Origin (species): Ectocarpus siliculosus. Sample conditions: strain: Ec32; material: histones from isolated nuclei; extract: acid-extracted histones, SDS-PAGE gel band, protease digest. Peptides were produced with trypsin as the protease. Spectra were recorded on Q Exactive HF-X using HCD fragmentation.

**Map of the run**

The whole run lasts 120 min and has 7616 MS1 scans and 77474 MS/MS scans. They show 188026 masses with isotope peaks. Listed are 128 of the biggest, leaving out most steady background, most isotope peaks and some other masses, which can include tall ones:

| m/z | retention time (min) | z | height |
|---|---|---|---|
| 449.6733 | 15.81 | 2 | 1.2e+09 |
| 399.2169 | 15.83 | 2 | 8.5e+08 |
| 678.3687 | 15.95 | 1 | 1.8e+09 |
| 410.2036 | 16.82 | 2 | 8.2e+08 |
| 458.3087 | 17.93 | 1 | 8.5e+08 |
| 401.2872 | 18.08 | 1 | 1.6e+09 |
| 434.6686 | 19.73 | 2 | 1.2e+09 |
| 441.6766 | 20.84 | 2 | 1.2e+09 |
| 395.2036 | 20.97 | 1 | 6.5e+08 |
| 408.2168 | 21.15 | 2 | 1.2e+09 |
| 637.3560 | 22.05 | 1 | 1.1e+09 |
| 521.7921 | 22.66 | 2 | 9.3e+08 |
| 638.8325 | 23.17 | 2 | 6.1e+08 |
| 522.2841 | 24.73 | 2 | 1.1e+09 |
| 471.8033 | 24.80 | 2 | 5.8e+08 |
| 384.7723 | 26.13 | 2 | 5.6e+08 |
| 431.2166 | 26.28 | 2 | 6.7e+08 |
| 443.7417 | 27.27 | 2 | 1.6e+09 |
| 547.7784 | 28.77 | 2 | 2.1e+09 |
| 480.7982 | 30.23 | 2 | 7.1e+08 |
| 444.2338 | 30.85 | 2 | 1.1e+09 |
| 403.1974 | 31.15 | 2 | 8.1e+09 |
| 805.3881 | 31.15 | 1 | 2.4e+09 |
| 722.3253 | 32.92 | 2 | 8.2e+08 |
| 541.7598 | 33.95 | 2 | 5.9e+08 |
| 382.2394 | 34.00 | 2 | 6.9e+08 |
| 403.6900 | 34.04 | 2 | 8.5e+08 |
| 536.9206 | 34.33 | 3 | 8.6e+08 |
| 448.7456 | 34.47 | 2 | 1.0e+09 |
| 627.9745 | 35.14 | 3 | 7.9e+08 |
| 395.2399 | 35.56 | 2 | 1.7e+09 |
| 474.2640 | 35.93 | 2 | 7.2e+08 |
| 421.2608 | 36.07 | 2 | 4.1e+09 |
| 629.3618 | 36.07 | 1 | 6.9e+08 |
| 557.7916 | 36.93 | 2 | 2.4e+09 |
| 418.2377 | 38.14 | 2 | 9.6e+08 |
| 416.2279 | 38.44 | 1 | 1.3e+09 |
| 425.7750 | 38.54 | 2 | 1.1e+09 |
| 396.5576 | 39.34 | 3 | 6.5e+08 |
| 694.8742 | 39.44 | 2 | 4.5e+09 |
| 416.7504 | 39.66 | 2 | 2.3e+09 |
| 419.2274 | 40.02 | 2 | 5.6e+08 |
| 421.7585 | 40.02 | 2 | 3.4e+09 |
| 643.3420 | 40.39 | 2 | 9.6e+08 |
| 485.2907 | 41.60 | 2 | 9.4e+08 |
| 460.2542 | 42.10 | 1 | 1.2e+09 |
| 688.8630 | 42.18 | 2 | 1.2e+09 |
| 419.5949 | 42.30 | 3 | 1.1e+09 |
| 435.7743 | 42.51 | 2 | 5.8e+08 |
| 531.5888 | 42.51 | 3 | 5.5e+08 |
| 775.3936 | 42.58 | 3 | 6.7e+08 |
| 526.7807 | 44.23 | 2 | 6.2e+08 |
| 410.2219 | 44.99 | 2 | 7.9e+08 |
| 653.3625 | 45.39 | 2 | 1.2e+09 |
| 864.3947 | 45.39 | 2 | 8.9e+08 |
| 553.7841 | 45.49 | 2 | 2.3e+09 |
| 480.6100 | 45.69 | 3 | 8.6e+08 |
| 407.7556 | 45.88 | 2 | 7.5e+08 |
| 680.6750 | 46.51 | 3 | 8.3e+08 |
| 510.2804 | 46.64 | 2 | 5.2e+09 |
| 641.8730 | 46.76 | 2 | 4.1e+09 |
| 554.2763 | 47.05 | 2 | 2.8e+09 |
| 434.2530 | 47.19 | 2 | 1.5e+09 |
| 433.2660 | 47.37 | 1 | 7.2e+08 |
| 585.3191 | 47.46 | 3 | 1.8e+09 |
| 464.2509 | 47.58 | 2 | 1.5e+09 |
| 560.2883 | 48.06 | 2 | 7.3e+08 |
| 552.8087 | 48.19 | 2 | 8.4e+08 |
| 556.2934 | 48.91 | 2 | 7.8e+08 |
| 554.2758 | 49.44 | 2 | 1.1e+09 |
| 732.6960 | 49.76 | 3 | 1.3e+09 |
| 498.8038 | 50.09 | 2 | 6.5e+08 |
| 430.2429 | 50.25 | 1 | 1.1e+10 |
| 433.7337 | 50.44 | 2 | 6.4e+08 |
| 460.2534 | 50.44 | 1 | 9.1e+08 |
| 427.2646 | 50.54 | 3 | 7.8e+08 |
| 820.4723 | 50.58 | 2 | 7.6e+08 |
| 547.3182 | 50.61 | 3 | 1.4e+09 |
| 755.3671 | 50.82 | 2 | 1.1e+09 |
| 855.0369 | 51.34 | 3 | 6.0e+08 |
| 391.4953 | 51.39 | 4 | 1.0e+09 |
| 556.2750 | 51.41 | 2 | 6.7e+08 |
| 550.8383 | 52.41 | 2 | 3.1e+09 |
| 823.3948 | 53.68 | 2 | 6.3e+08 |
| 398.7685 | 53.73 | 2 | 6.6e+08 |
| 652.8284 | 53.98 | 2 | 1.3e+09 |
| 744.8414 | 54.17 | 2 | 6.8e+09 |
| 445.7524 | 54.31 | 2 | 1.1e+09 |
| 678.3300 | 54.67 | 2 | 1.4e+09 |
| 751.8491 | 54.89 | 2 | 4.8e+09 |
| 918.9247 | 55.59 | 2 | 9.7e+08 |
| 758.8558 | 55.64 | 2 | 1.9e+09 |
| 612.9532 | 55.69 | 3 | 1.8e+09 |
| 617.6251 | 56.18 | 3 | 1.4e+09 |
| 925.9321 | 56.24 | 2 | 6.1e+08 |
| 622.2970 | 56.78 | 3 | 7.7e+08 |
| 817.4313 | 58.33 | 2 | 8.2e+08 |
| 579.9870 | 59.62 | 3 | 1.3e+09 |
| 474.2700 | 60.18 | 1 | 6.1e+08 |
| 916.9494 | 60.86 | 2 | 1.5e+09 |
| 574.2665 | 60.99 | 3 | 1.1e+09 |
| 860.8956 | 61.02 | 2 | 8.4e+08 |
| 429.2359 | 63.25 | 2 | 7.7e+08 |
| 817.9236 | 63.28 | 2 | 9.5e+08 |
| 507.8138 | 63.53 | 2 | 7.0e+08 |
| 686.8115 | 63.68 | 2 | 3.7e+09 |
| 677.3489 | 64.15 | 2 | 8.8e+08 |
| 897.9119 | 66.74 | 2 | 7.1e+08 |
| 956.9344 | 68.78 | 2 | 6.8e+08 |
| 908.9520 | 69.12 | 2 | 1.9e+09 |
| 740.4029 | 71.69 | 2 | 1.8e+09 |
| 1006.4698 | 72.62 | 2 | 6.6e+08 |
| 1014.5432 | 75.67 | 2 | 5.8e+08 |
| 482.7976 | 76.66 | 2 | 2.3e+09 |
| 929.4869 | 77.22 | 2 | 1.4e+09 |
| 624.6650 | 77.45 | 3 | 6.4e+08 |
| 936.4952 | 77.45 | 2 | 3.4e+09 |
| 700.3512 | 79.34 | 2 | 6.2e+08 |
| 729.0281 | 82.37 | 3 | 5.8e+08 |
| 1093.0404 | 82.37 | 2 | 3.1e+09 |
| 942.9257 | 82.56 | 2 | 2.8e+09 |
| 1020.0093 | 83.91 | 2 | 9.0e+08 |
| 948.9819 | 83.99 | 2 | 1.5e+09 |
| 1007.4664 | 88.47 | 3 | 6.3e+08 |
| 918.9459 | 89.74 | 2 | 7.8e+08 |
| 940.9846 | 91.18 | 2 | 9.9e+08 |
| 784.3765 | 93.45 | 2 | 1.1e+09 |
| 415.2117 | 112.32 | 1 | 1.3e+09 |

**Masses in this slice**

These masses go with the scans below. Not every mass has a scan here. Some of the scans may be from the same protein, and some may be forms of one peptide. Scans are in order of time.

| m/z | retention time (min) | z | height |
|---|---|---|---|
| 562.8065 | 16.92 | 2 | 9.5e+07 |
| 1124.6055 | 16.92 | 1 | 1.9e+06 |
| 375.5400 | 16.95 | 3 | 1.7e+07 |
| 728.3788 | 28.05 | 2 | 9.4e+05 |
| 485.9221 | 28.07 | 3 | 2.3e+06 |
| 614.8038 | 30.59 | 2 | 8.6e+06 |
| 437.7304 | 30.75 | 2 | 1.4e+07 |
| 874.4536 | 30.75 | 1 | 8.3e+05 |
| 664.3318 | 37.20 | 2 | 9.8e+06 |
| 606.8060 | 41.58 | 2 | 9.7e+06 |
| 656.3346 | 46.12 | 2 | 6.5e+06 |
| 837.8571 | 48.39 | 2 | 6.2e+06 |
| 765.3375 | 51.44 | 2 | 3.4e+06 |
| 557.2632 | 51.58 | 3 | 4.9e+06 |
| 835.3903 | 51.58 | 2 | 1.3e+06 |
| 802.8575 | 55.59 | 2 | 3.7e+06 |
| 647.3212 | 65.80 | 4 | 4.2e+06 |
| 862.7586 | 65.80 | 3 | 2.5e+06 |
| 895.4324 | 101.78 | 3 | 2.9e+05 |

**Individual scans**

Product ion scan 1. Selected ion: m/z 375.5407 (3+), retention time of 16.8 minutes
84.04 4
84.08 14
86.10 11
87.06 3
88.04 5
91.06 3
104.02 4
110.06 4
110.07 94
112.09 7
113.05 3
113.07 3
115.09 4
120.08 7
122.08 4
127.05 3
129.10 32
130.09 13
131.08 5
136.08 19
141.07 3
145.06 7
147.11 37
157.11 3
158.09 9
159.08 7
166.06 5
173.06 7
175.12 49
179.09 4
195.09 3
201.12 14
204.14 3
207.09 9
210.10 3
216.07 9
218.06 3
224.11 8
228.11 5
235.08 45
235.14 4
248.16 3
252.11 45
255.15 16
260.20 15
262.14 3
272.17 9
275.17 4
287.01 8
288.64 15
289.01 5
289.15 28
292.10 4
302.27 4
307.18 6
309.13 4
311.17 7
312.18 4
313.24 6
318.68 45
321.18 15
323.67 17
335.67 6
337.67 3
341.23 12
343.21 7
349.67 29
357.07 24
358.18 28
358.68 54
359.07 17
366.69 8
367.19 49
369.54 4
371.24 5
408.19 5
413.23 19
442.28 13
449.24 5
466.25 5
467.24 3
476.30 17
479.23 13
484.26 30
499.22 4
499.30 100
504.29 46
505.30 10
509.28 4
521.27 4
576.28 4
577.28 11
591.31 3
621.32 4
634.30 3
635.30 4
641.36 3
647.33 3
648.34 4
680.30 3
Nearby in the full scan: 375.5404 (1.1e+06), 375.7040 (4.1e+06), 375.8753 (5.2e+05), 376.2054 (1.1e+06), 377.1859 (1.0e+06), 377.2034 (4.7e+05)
Identified fragments:
y1 +R 175.12
y2 +H 312.18
y3 +T 413.23
y4 +A 484.26
y5 +H 621.32
y5++ 311.17
y7++ +IY 449.24
b3 +RAI 341.23
b4 +Y 504.29
b5 +H 641.36
b5++ 321.18
y1-H2O 157.11
y1-NH3 158.09
y4-H2O 466.25
y4-NH3 467.24
a3 313.24
a4 476.30
parent-H2O+++ 369.54
imm(L/I) 86.10
imm(H) 110.07
imm(R-NH3) 112.09
imm(Y) 136.08
Rank 1: RAIYHATHR
Assignment confidence: secure, 99%
Protein: proteasome endopeptidase complex (Esi_0028_0142, D8LK43)
Probably co-isolated: NHGAVPR/2 at m/z 375.70, with b2 252.11, y2 272.17, b3 309.13, y3 371.24, y4 442.28, y5 499.30

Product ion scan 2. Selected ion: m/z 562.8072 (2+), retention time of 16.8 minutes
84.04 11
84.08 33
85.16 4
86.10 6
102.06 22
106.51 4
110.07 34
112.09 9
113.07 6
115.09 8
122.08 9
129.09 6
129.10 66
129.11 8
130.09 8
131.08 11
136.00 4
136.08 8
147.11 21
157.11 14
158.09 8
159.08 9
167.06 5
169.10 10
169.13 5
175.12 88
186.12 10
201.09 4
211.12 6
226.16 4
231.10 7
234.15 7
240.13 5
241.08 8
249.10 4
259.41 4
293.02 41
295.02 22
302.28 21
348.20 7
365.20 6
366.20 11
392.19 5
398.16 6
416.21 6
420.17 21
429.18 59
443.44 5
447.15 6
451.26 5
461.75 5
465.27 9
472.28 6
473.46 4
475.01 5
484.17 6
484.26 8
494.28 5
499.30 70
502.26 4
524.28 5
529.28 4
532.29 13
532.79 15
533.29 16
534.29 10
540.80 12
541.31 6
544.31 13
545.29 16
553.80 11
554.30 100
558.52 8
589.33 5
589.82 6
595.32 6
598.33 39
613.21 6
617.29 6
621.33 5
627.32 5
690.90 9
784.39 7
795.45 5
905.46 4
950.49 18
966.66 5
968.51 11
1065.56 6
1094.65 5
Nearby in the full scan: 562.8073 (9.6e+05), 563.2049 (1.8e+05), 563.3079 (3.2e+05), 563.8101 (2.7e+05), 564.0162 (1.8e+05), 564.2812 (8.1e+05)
Same neutral mass as scan 1, at another charge and at about the same time. Recurring here: that scan's y1, y4 and y5.
Identified fragments:
y1 +R 175.12
y4 +ATH 484.26
y5 +H 621.33
y6 +Y 784.39
y8 +AI 968.51
b8 950.49
y1-H2O 157.11
y1-NH3 158.09
b2-NH3 211.12
a1 129.11
parent-H2O++ 553.80
parent-NH3++ 554.30
imm(L/I) 86.10
imm(H) 110.07
imm(R-NH3) 112.09
imm(Y) 136.08
Rank 1: RAIYHATHR
Assignment confidence: probable, 95%
Protein: proteasome endopeptidase complex (Esi_0028_0142, D8LK43)

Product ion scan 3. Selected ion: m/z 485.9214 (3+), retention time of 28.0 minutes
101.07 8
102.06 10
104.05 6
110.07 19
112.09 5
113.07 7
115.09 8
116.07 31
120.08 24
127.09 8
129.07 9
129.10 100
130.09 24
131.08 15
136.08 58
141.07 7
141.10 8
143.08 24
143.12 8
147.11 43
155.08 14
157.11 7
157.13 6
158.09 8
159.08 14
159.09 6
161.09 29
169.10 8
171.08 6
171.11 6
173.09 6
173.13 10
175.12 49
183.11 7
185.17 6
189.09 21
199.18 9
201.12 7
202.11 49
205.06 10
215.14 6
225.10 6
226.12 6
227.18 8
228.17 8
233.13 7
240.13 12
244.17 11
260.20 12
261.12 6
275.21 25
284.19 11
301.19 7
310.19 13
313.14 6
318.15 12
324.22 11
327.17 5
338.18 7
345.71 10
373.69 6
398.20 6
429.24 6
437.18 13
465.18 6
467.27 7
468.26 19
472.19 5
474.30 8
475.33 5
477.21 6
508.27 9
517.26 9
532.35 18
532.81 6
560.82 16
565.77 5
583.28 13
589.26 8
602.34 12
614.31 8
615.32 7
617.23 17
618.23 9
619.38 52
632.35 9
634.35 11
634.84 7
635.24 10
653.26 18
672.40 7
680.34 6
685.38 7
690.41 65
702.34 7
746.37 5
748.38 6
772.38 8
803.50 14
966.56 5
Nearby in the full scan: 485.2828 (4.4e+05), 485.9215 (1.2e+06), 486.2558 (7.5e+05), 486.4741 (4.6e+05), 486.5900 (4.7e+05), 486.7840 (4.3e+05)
Identified fragments:
y1 +K 147.11
y2 +K 275.21
y4 +TV 475.33
y5 +G 532.35
y6 +S 619.38
y6++ 310.19
y7 +A 690.41
y7++ 345.71
y8 +I 803.50
y9 +Y 966.56
y11++ +GP 560.82
y12++ +M(+15.99) 634.35
b2 +ST 189.09
b6 653.26
y1-H2O 129.10
y1-NH3 130.09
y6-H2O++ 301.19
y12-CH4SO++ 602.34
b2-H2O 171.08
b7-CH4SO 702.34
a2 161.09
int. GPY 318.15
int. M(+15.99)GPY 465.18
imm(M) 104.05
imm(Y) 136.08
Rank 1: STM(+15.99)GPYIASGTVKK
Assignment confidence: secure, 99%
Protein: proteasome endopeptidase complex (Esi_0028_0142, D8LK43)

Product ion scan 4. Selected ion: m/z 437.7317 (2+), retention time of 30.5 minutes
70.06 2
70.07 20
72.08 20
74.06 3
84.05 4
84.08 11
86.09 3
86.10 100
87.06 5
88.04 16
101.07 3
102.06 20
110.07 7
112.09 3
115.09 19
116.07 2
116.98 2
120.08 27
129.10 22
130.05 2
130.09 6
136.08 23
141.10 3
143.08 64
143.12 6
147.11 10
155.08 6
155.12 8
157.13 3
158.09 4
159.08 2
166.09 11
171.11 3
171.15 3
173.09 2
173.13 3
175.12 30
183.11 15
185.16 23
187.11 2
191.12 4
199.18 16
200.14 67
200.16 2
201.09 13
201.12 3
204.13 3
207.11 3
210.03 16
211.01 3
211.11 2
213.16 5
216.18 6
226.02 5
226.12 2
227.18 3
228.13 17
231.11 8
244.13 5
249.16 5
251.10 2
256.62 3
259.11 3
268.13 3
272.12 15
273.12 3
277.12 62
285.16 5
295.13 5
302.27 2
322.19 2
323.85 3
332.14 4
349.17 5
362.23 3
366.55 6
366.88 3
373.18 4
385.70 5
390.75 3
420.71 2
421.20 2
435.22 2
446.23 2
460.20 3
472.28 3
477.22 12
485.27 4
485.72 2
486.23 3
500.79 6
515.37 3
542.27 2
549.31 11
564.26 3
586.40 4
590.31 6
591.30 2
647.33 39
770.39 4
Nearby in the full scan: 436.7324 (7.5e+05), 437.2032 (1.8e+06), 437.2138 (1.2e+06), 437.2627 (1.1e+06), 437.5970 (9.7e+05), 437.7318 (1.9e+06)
Identified fragments:
y1 +R 175.12
y2 +C(+71.04) 349.17
y3 +Q 477.22
y4 +I 590.31
y5 +G 647.33
b2 +NL 228.13
b3 +G 285.16
y1-NH3 158.09
y2-NH3 332.14
y3-NH3 460.20
b2-NH3 211.11
b3-NH3 268.13
a1 87.06
a2 200.14
imm(Q-NH3) 84.05
imm(L/I) 86.10
imm(Q) 101.07
imm(R-NH3) 112.09
Rank 1: NLGIQC(+71.04)R
Assignment confidence: probable, 90%
Protein: proteasome endopeptidase complex (Esi_0028_0142, D8LK43)

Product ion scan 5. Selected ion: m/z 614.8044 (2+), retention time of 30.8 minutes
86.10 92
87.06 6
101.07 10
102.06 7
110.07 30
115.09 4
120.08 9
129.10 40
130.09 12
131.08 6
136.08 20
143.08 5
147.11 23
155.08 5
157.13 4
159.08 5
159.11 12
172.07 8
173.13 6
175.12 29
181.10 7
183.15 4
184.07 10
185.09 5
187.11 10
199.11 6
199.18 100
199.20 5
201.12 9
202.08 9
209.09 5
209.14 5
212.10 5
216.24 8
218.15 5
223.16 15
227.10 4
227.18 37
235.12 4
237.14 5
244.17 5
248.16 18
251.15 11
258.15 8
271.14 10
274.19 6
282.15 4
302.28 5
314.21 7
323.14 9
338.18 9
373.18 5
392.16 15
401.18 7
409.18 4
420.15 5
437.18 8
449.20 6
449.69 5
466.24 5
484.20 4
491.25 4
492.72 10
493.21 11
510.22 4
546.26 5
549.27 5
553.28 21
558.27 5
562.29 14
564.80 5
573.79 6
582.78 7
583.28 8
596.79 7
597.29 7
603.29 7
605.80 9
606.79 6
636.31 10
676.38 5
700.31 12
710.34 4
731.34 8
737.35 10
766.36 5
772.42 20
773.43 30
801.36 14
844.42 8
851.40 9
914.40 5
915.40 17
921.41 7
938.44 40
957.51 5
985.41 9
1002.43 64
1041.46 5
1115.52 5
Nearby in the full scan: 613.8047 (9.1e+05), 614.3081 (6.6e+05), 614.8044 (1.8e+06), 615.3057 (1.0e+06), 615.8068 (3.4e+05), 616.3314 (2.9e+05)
Identified fragments:
y1 +R 175.12
y2 +Y 338.18
y3 +Q 466.24
y4 +S 553.28
y5 +M(+15.99) 700.31
y6 +T 801.36
y6++ 401.18
y7 +N 915.40
y8 +S 1002.43
y9 +L 1115.52
b2 +LL 227.18
b3 +S 314.21
y5-CH4SO 636.31
y6-CH4SO 737.35
y7-CH4SO 851.40
y7-H2O++ 449.20
y7-NH3++ 449.69
y8-CH4SO 938.44
y8-NH3 985.41
y8-H2O++ 492.72
y8-NH3++ 493.21
a2 199.18
parent-H2O++ 605.80
int. LS-CO 173.13
int. SN-H2O 184.07
int. LS 201.12
int. SN 202.08
imm(L/I) 86.10
imm(N) 87.06
imm(Q) 101.07
imm(Y) 136.08
Rank 1: LLSNTM(+15.99)SQYR
Assignment confidence: secure, 99%
Protein: proteasome endopeptidase complex (Esi_0028_0142, D8LK43)
Probably co-isolated: AAQLLQEQNGR/2 at m/z 614.33, with b2 143.08, b3 271.14, y5 603.29, y6 731.34, y8 957.51

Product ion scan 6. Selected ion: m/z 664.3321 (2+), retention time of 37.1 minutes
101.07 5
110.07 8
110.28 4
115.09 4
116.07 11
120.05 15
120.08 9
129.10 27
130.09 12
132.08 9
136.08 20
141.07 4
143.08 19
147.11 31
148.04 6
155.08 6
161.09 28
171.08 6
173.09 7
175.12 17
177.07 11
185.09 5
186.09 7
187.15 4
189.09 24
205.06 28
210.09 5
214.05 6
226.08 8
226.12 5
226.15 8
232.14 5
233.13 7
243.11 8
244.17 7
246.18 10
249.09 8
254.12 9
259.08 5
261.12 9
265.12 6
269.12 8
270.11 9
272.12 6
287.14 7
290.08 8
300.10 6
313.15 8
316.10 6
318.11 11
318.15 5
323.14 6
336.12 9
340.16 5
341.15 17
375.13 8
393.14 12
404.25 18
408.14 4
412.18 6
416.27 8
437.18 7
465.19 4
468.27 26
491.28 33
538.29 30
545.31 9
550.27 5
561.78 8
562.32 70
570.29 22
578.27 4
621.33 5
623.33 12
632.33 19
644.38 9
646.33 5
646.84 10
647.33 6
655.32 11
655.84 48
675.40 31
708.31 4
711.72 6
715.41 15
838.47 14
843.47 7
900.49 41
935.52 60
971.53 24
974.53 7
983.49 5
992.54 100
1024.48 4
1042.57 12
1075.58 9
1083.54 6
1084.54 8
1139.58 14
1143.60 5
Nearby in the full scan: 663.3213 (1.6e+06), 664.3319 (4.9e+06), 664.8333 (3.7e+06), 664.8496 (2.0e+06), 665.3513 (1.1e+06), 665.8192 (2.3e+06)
Against scan 3, this peptide measures about 128.09 Da lighter. Recurring here: scan 3's b2 and y1. Shifted by that mass: that scan's y5 to 404.25 (y4 here), y6 to 491.28 (y5 here), y7 to 562.32 (y6 here), y8 to 675.40 (y7 here), y9 to 838.47 (y8 here).
Identified fragments:
y1 +K 147.11
y2 +V 246.18
y4 +GT 404.25
y5 +S 491.28
y6 +A 562.32
y7 +I 675.40
y8 +Y 838.47
y9 +P 935.52
y9++ 468.27
y10 +G 992.54
y11 +M(+15.99) 1139.58
y11++ 570.29
b2 +ST 189.09
b3 +M(+15.99) 336.12
b4 +G 393.14
y1-H2O 129.10
y1-NH3 130.09
y10-H2O 974.53
y11-CH4SO 1075.58
y11-CH4SO++ 538.29
y11-NH3++ 561.78
b2-H2O 171.08
b3-CH4SO 272.12
b3-H2O 318.11
b4-H2O 375.13
a2 161.09
parent-CH4SO++ 632.33
parent-H2O++ 655.32
int. GP 155.08
int. M(+15.99)G-CO 177.07
int. M(+15.99)G 205.06
int. PY-CO 233.13
int. TM(+15.99) 249.09
int. PY 261.12
imm(Y) 136.08
Rank 1: STM(+15.99)GPYIASGTVK
Assignment confidence: secure, 99%
Protein: proteasome endopeptidase complex (Esi_0028_0142, D8LK43)

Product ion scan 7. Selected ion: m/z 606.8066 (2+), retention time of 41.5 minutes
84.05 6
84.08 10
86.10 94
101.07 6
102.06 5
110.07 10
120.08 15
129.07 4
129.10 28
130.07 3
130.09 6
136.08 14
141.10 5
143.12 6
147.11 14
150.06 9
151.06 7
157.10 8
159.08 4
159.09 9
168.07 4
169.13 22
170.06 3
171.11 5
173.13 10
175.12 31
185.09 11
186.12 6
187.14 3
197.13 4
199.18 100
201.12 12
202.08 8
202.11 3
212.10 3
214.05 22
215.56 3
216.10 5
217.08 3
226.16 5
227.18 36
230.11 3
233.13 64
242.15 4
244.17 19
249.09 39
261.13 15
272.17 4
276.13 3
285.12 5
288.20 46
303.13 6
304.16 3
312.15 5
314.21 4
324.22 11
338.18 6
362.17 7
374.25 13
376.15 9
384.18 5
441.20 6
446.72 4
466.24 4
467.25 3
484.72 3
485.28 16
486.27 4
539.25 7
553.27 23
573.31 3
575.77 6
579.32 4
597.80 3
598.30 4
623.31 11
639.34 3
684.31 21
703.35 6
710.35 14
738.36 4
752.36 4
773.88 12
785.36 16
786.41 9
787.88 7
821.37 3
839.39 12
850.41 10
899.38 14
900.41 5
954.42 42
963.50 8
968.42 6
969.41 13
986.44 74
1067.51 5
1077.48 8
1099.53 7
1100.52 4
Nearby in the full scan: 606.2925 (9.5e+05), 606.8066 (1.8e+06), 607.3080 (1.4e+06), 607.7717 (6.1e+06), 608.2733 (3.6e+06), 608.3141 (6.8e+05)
Against scan 5, this peptide measures about 16.00 Da lighter. Recurring here: that scan's b2, b3, y1, y2, y3 and y4. Shifted by that mass: scan 5's y5 to 684.31, y6 to 785.36, y8 to 986.44.
Identified fragments:
y1 +R 175.12
y2 +Y 338.18
y3 +Q 466.24
y4 +S 553.27
y5 +M 684.31
y6 +T 785.36
y8 +SN 986.44
b2 +LL 227.18
b3 +S 314.21
y6-H2O++ 384.18
y7-H2O++ 441.20
y8-H2O 968.42
y8-NH3 969.41
y8-H2O++ 484.72
a2 199.18
parent-H2O++ 597.80
parent-NH3++ 598.30
int. SNT-H2O 285.12
int. SNT 303.13
imm(Q-NH3) 84.05
imm(L/I) 86.10
imm(Q) 101.07
imm(Y) 136.08
Rank 1: LLSNTMSQYR
Assignment confidence: secure, 99%
Protein: proteasome endopeptidase complex (Esi_0028_0142, D8LK43)
Probably co-isolated: M(+15.99)IDESGYDIR/2 at m/z 607.77, with b2 261.13, y2 288.20, b3 376.15, y5 623.31, y6 710.35, y7 839.39, y8 954.42, y9 1067.51

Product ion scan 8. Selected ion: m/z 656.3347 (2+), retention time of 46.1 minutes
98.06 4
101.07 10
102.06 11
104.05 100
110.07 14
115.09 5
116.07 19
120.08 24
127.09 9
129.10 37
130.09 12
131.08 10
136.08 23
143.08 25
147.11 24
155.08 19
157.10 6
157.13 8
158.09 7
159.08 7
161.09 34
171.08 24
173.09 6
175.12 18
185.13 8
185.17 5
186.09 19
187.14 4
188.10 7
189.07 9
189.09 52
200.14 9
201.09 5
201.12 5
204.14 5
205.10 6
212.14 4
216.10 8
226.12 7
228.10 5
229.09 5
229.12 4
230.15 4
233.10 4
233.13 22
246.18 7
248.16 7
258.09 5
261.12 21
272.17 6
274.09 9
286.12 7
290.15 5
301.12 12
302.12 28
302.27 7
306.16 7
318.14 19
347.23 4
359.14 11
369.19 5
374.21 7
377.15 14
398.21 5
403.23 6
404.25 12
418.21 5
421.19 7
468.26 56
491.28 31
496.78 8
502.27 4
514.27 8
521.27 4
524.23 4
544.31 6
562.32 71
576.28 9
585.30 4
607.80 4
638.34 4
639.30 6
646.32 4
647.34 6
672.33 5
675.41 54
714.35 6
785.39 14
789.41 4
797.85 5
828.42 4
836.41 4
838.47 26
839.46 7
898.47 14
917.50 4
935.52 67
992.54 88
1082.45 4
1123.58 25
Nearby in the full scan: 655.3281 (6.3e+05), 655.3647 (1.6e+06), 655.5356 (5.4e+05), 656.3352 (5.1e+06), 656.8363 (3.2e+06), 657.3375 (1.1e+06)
Relative to scan 6, the neutral mass is about 15.99 Da lighter. The peaks in common include scan 6's y4, y5, y6, y7, y8, y9, y9++ and y10. Shifted by that mass: that scan's b4 to 377.15, y11 to 1123.58.
Identified fragments:
y1 +K 147.11
y2 +V 246.18
y3 +T 347.23
y4 +G 404.25
y5 +S 491.28
y6 +A 562.32
y7 +I 675.41
y8 +Y 838.47
y9 +P 935.52
y9++ 468.26
y10 +G 992.54
y10++ 496.78
y11 +M 1123.58
b2 +ST 189.09
b4 +MG 377.15
y1-H2O 129.10
y1-NH3 130.09
y6-H2O 544.31
y9-H2O 917.50
b2-H2O 171.08
b3-H2O 302.12
b4-H2O 359.14
a2 161.09
parent-H2O++ 647.34
int. GP-CO 127.09
int. AS-CO 131.08
int. GP 155.08
int. IA-CO 157.13
int. AS 159.08
int. IA 185.13
int. MG 189.07
int. TV 201.12
int. TM-CO 205.10
int. ASG 216.10
int. TM 233.10
int. PY-CO 233.13
int. PY 261.12
int. MGP 286.12
int. GPY 318.14
int. PYI 374.21
imm(M) 104.05
imm(Y) 136.08
Rank 1: STMGPYIASGTVK
Assignment confidence: secure, 99%
Protein: proteasome endopeptidase complex (Esi_0028_0142, D8LK43)

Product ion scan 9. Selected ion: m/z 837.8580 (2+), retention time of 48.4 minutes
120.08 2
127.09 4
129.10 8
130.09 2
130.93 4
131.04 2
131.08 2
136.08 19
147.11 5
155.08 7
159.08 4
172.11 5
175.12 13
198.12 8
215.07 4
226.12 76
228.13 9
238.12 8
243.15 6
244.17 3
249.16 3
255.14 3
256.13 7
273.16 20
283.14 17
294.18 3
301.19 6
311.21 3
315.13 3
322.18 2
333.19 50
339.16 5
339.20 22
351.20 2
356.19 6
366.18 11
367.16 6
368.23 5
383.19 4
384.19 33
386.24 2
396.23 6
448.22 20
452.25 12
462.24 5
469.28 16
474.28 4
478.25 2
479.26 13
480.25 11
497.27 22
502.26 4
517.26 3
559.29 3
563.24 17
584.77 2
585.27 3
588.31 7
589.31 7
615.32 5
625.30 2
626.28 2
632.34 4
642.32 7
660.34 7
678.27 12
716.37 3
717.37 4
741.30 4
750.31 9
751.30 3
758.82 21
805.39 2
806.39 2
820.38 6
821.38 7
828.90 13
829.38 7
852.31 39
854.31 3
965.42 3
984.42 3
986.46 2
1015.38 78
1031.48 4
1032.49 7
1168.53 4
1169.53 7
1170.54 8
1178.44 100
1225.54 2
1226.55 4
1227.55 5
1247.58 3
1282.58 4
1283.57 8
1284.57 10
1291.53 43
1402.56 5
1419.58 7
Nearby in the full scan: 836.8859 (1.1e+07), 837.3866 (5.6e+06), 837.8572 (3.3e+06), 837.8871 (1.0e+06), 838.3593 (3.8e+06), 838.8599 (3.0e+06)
Identified fragments:
y1 +R 175.12
y3 +GT 333.19
y4 +D 448.22
y5 +D 563.24
y6 +D 678.27
y7 +C(+71.04) 852.31
y8 +Y 1015.38
y9 +Y 1178.44
y10 +L 1291.53
y11 +Q 1419.58
y12++ +P 758.82
b2 +TG 159.08
b3 +P 256.13
b4 +Q 384.19
b5 +L 497.27
b6 +Y 660.34
y11-NH3 1402.56
y12-NH3++ 750.31
b3-H2O 238.12
b4-H2O 366.18
b4-NH3 367.16
b5-H2O 479.26
b5-NH3 480.25
b6-H2O 642.32
b7-H2O 805.39
a2 131.08
a3 228.13
a4 356.19
a5 469.28
a6 632.34
int. GP-CO 127.09
int. GP 155.08
int. PQ-CO 198.12
int. PQ 226.12
int. GPQ 283.14
int. PQL 339.20
int. GPQL 396.23
imm(Y) 136.08
b7-H2O M+1 806.39
Rank 1: TGPQLYYC(+71.04)DDDGTR
Assignment confidence: probable, 90%
Protein: proteasome endopeptidase complex (Esi_0028_0142, D8LK43)

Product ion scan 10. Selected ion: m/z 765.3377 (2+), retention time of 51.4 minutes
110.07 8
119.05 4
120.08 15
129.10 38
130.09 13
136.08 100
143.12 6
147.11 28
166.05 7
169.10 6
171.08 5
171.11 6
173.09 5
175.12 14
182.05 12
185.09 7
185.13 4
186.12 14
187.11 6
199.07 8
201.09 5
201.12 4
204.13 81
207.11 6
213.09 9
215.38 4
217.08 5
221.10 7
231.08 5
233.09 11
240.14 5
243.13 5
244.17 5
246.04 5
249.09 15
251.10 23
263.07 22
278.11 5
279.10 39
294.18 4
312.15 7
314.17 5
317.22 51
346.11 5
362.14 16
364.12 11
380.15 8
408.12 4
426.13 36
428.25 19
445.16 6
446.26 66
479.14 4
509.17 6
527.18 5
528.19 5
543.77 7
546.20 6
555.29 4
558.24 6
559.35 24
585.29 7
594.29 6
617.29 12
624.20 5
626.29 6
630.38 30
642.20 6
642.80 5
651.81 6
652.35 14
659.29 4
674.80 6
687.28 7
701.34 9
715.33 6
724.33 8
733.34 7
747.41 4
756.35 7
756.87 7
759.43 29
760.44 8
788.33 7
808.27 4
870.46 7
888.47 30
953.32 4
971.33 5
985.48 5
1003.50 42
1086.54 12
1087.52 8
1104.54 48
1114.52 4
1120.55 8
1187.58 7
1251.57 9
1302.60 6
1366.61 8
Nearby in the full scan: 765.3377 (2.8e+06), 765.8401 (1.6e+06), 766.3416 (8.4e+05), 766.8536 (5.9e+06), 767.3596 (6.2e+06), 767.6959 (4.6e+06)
Identified fragments:
y1 +K 147.11
y2 +G 204.13
y3 +L 317.22
y4 +E 446.26
y5 +I 559.35
y6 +A 630.38
y7 +E 759.43
y8 +E 888.47
y9 +D 1003.50
y10 +T 1104.54
y11++ +M(+15.99) 626.29
y12 +D 1366.61
b2 +YD 279.10
b3 +M(+15.99) 426.13
b4 +T 527.18
b8 971.33
y1-H2O 129.10
y1-NH3 130.09
y2-H2O 186.12
y2-NH3 187.11
y4-H2O 428.25
y8-H2O 870.46
y9-H2O 985.48
y10-H2O 1086.54
y10-NH3 1087.52
y10-H2O++ 543.77
y11-CH4SO 1187.58
y11-CH4SO++ 594.29
y11-H2O++ 617.29
y12-CH4SO 1302.60
y12-H2O++ 674.80
b3-CH4SO 362.14
b3-H2O 408.12
b4-H2O 509.17
b5-H2O 624.20
b8-H2O 953.32
a2 251.10
parent-CH4SO++ 733.34
int. LG-CO 143.12
int. LG 171.11
int. EA-CO 173.09
int. AI 185.13
int. TD-H2O 199.07
int. EA 201.09
int. TD 217.08
int. M(+15.99)T-CO 221.10
int. M(+15.99)T-H2O 231.08
int. IE 243.13
int. M(+15.99)T 249.09
int. DM(+15.99) 263.07
int. EAI 314.17
int. DM(+15.99)T-H2O 346.11
int. DM(+15.99)T 364.12
int. DEEA 445.16
int. DM(+15.99)TD 479.14
imm(Y) 136.08
Rank 1: YDM(+15.99)TDEEAIELGK
Assignment confidence: secure, 99%
Protein: proteasome endopeptidase complex (Esi_0028_0142, D8LK43)

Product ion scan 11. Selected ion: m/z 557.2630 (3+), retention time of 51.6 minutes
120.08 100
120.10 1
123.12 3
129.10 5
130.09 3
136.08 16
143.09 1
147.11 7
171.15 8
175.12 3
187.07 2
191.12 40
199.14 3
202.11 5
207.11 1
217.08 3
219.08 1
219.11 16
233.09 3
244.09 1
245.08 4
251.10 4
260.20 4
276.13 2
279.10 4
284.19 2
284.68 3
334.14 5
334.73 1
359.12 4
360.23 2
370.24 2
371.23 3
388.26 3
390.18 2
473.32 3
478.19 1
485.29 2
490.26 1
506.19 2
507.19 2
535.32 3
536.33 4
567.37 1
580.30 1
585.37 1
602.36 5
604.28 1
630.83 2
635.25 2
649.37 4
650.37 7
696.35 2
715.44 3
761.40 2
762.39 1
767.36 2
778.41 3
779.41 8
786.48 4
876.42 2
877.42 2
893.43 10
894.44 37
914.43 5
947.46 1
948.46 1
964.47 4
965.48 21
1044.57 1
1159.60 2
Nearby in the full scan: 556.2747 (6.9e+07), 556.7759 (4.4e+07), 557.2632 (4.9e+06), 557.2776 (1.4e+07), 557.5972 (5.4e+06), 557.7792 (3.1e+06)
Identified fragments:
y1 +R 175.12
y3 +GK 360.23
y4 +L 473.32
y5 +E 602.36
y6 +I 715.44
y7 +A 786.48
y9 +EE 1044.57
y10 +D 1159.60
y10++ 580.30
y11++ +T 630.83
y12++ +M 696.35
b2 +YD 279.10
a2 251.10
imm(Y) 136.08
Rank 1: YDMTDEEAIELGKR
Assignment confidence: probable, 90%
Protein: proteasome endopeptidase complex (Esi_0028_0142, D8LK43)
Probably co-isolated: FADENFQLK/2 at m/z 556.27, with y1 147.11, b2 219.11, y2 260.20, b3 334.14, y3 388.26, y4 535.32, y5 649.37, y6 778.41, y7 893.43, y8 964.47

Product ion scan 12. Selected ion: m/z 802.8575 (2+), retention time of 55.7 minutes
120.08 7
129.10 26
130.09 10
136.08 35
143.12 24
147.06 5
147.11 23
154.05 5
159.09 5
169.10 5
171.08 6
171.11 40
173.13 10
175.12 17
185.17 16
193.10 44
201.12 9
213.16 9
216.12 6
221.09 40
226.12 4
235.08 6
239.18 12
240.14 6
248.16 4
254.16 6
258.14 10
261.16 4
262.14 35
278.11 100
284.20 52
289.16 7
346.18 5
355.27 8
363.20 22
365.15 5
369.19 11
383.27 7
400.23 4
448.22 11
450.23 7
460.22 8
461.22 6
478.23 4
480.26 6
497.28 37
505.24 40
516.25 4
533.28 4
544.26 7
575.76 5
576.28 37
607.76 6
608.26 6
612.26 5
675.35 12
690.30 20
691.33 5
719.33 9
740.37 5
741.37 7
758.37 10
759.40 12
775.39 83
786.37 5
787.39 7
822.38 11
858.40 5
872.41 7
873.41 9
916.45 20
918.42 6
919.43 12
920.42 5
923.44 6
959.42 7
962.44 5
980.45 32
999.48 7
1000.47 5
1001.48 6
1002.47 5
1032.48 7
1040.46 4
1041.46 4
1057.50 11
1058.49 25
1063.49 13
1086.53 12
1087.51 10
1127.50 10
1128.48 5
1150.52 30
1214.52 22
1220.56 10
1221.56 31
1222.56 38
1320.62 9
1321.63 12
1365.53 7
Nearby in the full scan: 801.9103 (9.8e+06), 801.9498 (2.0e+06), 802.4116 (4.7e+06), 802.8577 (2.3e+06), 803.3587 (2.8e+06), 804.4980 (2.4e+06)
Identified fragments:
y1 +K 147.11
y2 +D 262.14
y3 +W 448.22
y4 +G 505.24
y5 +A 576.28
y6 +V 675.35
y7 +M(+15.99) 822.38
y8 +T 923.44
y9 +G 980.45
y10 +M(+15.99) 1127.50
y11 +S 1214.52
y11++ 607.76
b2 +GY 221.09
b3 +G 278.11
b5 +LS 478.23
y1-H2O 129.10
y1-NH3 130.09
y9-CH4SO 916.45
y9-H2O 962.44
y10-CH4SO 1063.49
y11-CH4SO 1150.52
y11-CH4SO++ 575.76
y13-CH4SO 1320.62
b5-H2O 460.22
a2 193.10
a5 450.23
int. GLS-H2O 240.14
int. GLS 258.14
imm(Y) 136.08
imm(W) 159.09
y11++ M+1 608.26
y13-CH4SO M+1 1321.63
Rank 1: GYGLSM(+15.99)GTM(+15.99)VAGWDK
Assignment confidence: secure, 99%
Protein: proteasome endopeptidase complex (Esi_0028_0142, D8LK43)
Probably co-isolated: VALVYGQMNEPPGAR/2 at m/z 801.41, with b2 171.11, y1 175.12, b3 284.20, b4 383.27, y4 400.23, y5 497.28, y7 740.37

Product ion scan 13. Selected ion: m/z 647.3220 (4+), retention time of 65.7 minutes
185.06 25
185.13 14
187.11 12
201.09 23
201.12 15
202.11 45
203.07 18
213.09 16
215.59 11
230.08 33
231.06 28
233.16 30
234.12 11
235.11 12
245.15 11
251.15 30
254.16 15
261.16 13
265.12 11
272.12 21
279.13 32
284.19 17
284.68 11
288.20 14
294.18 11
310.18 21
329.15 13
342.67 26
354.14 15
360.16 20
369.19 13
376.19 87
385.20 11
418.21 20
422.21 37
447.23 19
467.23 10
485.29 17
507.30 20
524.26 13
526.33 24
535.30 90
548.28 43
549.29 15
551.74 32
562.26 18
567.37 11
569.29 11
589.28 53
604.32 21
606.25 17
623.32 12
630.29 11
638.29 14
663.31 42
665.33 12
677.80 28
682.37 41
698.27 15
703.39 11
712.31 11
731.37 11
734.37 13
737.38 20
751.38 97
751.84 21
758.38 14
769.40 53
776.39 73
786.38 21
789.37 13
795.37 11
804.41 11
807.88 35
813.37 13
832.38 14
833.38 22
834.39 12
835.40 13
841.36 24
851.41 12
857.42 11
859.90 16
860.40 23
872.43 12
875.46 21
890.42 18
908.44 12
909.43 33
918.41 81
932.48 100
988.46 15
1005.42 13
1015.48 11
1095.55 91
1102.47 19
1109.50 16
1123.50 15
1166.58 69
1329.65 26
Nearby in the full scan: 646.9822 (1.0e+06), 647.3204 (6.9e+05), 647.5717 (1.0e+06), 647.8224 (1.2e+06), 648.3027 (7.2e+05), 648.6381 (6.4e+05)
Identified fragments:
y2 +YK 310.18
y3 +H 447.23
y4 +T 548.28
y5 +D 663.31
y6 +L 776.39
y7 +V 875.46
y8 +G 932.48
y9 +Y 1095.55
y10 +A 1166.58
y11 +Y 1329.65
y11++ 665.33
y16++ 859.90
y17++ +V 909.43
b2 +LH 251.15
b4 +GN 422.21
b5 +L 535.30
b6 +F 682.37
b7 +S 769.40
b7++ 385.20
y6-H2O 758.38
b7-H2O 751.38
a5 507.30
int. DTH 354.14
int. LDTH 467.23
y16++ M+1 860.40
Rank 1: LHGNLFSVGSGSTYAYGVLDTHYK
Assignment confidence: secure, 99%
Protein: proteasome endopeptidase complex (Esi_0028_0142, D8LK43)

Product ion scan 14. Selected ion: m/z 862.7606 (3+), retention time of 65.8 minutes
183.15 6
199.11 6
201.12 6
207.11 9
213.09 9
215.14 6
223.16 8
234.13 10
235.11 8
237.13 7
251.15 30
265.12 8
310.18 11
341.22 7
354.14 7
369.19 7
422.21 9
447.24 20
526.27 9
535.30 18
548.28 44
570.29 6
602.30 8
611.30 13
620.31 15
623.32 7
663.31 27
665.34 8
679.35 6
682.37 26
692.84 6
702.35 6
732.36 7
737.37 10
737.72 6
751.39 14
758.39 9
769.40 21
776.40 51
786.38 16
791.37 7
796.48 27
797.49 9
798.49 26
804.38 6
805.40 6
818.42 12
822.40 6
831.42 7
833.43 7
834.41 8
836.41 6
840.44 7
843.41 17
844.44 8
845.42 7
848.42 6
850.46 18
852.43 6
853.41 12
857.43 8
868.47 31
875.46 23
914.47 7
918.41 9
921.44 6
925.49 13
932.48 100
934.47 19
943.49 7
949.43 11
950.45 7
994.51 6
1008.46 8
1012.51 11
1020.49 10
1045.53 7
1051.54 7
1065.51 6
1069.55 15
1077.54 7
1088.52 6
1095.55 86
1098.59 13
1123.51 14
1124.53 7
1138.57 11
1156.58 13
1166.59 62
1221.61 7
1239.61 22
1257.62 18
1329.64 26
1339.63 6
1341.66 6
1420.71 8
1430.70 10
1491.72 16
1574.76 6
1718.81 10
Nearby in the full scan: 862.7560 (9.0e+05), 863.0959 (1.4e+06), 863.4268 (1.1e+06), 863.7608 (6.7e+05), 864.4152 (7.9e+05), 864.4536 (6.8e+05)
Same neutral mass as scan 13, in a different charge state and at about the same time. Shared peaks include that scan's y5, y6, y7, y8, y9, y10, y11 and y11++.
Identified fragments:
y2 +YK 310.18
y3 +H 447.24
y4 +T 548.28
y5 +D 663.31
y6 +L 776.40
y7 +V 875.46
y8 +G 932.48
y9 +Y 1095.55
y10 +A 1166.59
y11 +Y 1329.64
y11++ 665.34
y12 +T 1430.70
y14 +GS 1574.76
y16 +GS 1718.81
b2 +LH 251.15
b4 +GN 422.21
b5 +L 535.30
b6 +F 682.37
b7 +S 769.40
b8 +V 868.47
b9 +G 925.49
b10 +S 1012.51
b11 +G 1069.55
b12 +S 1156.58
b13 +T 1257.62
b15 +YA 1491.72
y6-H2O 758.39
y8-H2O 914.47
y9-H2O 1077.54
b7-H2O 751.39
b8-H2O 850.46
b10-H2O 994.51
b11-H2O 1051.54
b11-H2O++ 526.27
b12-H2O 1138.57
b13-H2O 1239.61
b13-H2O++ 620.31
a2 223.16
int. FS-CO 207.11
int. FS 235.11
int. TY-CO 237.13
int. TY 265.12
Rank 1: LHGNLFSVGSGSTYAYGVLDTHYK
Assignment confidence: secure, 99%
Protein: proteasome endopeptidase complex (Esi_0028_0142, D8LK43)

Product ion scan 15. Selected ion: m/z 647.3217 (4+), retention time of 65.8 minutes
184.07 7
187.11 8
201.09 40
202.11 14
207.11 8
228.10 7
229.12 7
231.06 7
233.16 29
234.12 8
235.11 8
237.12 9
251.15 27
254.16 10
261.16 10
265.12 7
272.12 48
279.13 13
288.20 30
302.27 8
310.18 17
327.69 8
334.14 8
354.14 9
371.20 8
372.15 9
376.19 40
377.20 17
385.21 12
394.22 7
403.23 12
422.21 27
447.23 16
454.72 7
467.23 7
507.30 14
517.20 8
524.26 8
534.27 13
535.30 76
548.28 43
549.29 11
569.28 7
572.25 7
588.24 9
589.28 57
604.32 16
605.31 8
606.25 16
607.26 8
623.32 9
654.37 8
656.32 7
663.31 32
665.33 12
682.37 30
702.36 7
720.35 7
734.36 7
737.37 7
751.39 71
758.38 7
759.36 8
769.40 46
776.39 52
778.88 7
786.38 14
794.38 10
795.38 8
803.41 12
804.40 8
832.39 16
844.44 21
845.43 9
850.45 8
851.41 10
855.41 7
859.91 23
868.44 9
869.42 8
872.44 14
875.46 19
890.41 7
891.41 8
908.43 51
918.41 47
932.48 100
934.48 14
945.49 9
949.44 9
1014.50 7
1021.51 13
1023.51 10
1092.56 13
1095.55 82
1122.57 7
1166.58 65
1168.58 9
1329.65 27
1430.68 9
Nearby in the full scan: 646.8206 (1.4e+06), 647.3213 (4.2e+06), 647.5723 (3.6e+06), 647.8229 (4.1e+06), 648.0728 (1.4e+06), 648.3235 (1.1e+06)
The same precursor as scan 13 and at about the same time. Recurring here: that scan's y6, y7, y8, y9, y10, y11, y11++ and y16++.
Identified fragments:
y2 +YK 310.18
y3 +H 447.23
y4 +T 548.28
y5 +D 663.31
y6 +L 776.39
y7 +V 875.46
y8 +G 932.48
y9 +Y 1095.55
y10 +A 1166.58
y11 +Y 1329.65
y11++ 665.33
y12 +T 1430.68
y13++ +S 759.36
y16++ +GSG 859.91
b2 +LH 251.15
b4 +GN 422.21
b5 +L 535.30
b6 +F 682.37
b7 +S 769.40
b7++ 385.21
y6-H2O 758.38
y11-H2O++ 656.32
y14-H2O++ 778.88
b7-H2O 751.39
b8-H2O 850.45
b15-H2O++ 737.37
a4 394.22
a5 507.30
a6 654.37
int. SV 187.11
int. FS-CO 207.11
int. LD 229.12
int. LF-CO 233.16
int. FS 235.11
int. TY-CO 237.12
int. LF 261.16
int. TY 265.12
int. DTH 354.14
int. LDTH 467.23
int. DTHY 517.20
Rank 1: LHGNLFSVGSGSTYAYGVLDTHYK
Assignment confidence: secure, 99%
Protein: proteasome endopeptidase complex (Esi_0028_0142, D8LK43)
Probably co-isolated: AEAINM(+15.99)LMDLR/2 at m/z 646.82, with b2 201.09, b3 272.12, y2 288.20, y3 403.23, y4 534.27, y6 794.38, b8 890.41, y7 908.43, y8 1021.51, y9 1092.56

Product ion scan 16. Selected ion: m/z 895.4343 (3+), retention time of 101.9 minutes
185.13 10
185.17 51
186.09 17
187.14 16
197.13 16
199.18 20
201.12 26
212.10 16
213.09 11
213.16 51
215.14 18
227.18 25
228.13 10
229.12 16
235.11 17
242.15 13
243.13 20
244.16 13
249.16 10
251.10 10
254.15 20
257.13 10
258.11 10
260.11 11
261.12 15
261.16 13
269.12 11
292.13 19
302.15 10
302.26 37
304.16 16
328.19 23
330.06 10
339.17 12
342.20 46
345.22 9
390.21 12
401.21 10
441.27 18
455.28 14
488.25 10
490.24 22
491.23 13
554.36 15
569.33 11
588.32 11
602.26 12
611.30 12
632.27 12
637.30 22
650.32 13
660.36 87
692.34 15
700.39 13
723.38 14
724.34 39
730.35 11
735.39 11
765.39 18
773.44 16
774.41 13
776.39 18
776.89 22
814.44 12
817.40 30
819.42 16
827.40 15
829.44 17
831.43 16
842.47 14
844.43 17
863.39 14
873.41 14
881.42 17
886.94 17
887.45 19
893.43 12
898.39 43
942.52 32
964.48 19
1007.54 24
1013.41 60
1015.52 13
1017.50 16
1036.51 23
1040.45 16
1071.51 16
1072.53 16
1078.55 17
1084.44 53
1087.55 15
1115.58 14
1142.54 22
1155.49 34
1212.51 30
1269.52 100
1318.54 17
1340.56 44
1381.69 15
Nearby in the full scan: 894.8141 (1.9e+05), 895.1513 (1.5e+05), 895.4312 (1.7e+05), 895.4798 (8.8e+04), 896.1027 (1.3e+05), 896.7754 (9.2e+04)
Identified fragments:
y2 +ER 304.16
y3 +W 490.24
y4 +F 637.30
y5 +S 724.34
y6 +C(+71.04) 898.39
y7 +D 1013.41
y8 +A 1084.44
y9 +A 1155.49
y10 +G 1212.51
y11 +G 1269.52
y12 +A 1340.56
b2 +VI 213.16
b3 +E 342.20
b4 +I 455.28
b5 +N 569.33
b7 +PY 829.44
b8 +L 942.52
y16-NH3++ 863.39
a2 185.17
int. AGG 186.09
int. AGGA 257.13
int. AAD 258.11
int. MAG 260.11
int. INPY 488.25
Rank 1: VIEINPYLLGTMAGGAADC(+71.04)SFWER
Assignment confidence: probable, 90%
Protein: proteasome endopeptidase complex (Esi_0028_0142, D8LK43)

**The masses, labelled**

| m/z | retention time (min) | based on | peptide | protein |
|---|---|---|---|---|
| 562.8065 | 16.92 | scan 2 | RAIYHATHR | proteasome endopeptidase complex (D8LK43) |
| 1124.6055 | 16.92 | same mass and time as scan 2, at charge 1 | RAIYHATHR | proteasome endopeptidase complex (D8LK43) |
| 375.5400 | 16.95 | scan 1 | RAIYHATHR | proteasome endopeptidase complex (D8LK43) |
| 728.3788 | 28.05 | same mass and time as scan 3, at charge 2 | STM(+15.99)GPYIASGTVKK | proteasome endopeptidase complex (D8LK43) |
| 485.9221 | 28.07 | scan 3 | STM(+15.99)GPYIASGTVKK | proteasome endopeptidase complex (D8LK43) |
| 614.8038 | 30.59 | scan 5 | LLSNTM(+15.99)SQYR | proteasome endopeptidase complex (D8LK43) |
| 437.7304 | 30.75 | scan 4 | NLGIQC(+71.04)R | proteasome endopeptidase complex (D8LK43) |
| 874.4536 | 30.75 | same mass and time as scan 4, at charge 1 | NLGIQC(+71.04)R | proteasome endopeptidase complex (D8LK43) |
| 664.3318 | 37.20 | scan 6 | STM(+15.99)GPYIASGTVK | proteasome endopeptidase complex (D8LK43) |
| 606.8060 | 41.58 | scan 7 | LLSNTMSQYR | proteasome endopeptidase complex (D8LK43) |
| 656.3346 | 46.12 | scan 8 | STMGPYIASGTVK | proteasome endopeptidase complex (D8LK43) |
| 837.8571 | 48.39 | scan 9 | TGPQLYYC(+71.04)DDDGTR | proteasome endopeptidase complex (D8LK43) |
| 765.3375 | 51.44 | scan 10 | YDM(+15.99)TDEEAIELGK | proteasome endopeptidase complex (D8LK43) |
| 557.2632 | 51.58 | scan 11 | YDMTDEEAIELGKR | proteasome endopeptidase complex (D8LK43) |
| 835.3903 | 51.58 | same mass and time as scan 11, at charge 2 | YDMTDEEAIELGKR | proteasome endopeptidase complex (D8LK43) |
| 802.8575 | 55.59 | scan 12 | GYGLSM(+15.99)GTM(+15.99)VAGWDK | proteasome endopeptidase complex (D8LK43) |
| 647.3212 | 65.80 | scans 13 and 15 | LHGNLFSVGSGSTYAYGVLDTHYK | proteasome endopeptidase complex (D8LK43) |
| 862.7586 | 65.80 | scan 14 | LHGNLFSVGSGSTYAYGVLDTHYK | proteasome endopeptidase complex (D8LK43) |
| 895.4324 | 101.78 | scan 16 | VIEINPYLLGTMAGGAADC(+71.04)SFWER | proteasome endopeptidase complex (D8LK43) |

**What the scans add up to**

- Scans 1, 2, 3, 4, 5, 6, 7, 8, 9, 10, 11, 12, 13, 14, 15 and 16: 11 peptides of proteasome endopeptidase complex (Esi_0028_0142, D8LK43). These scans cover residues 88-132 and 150-234 of its 286 residues.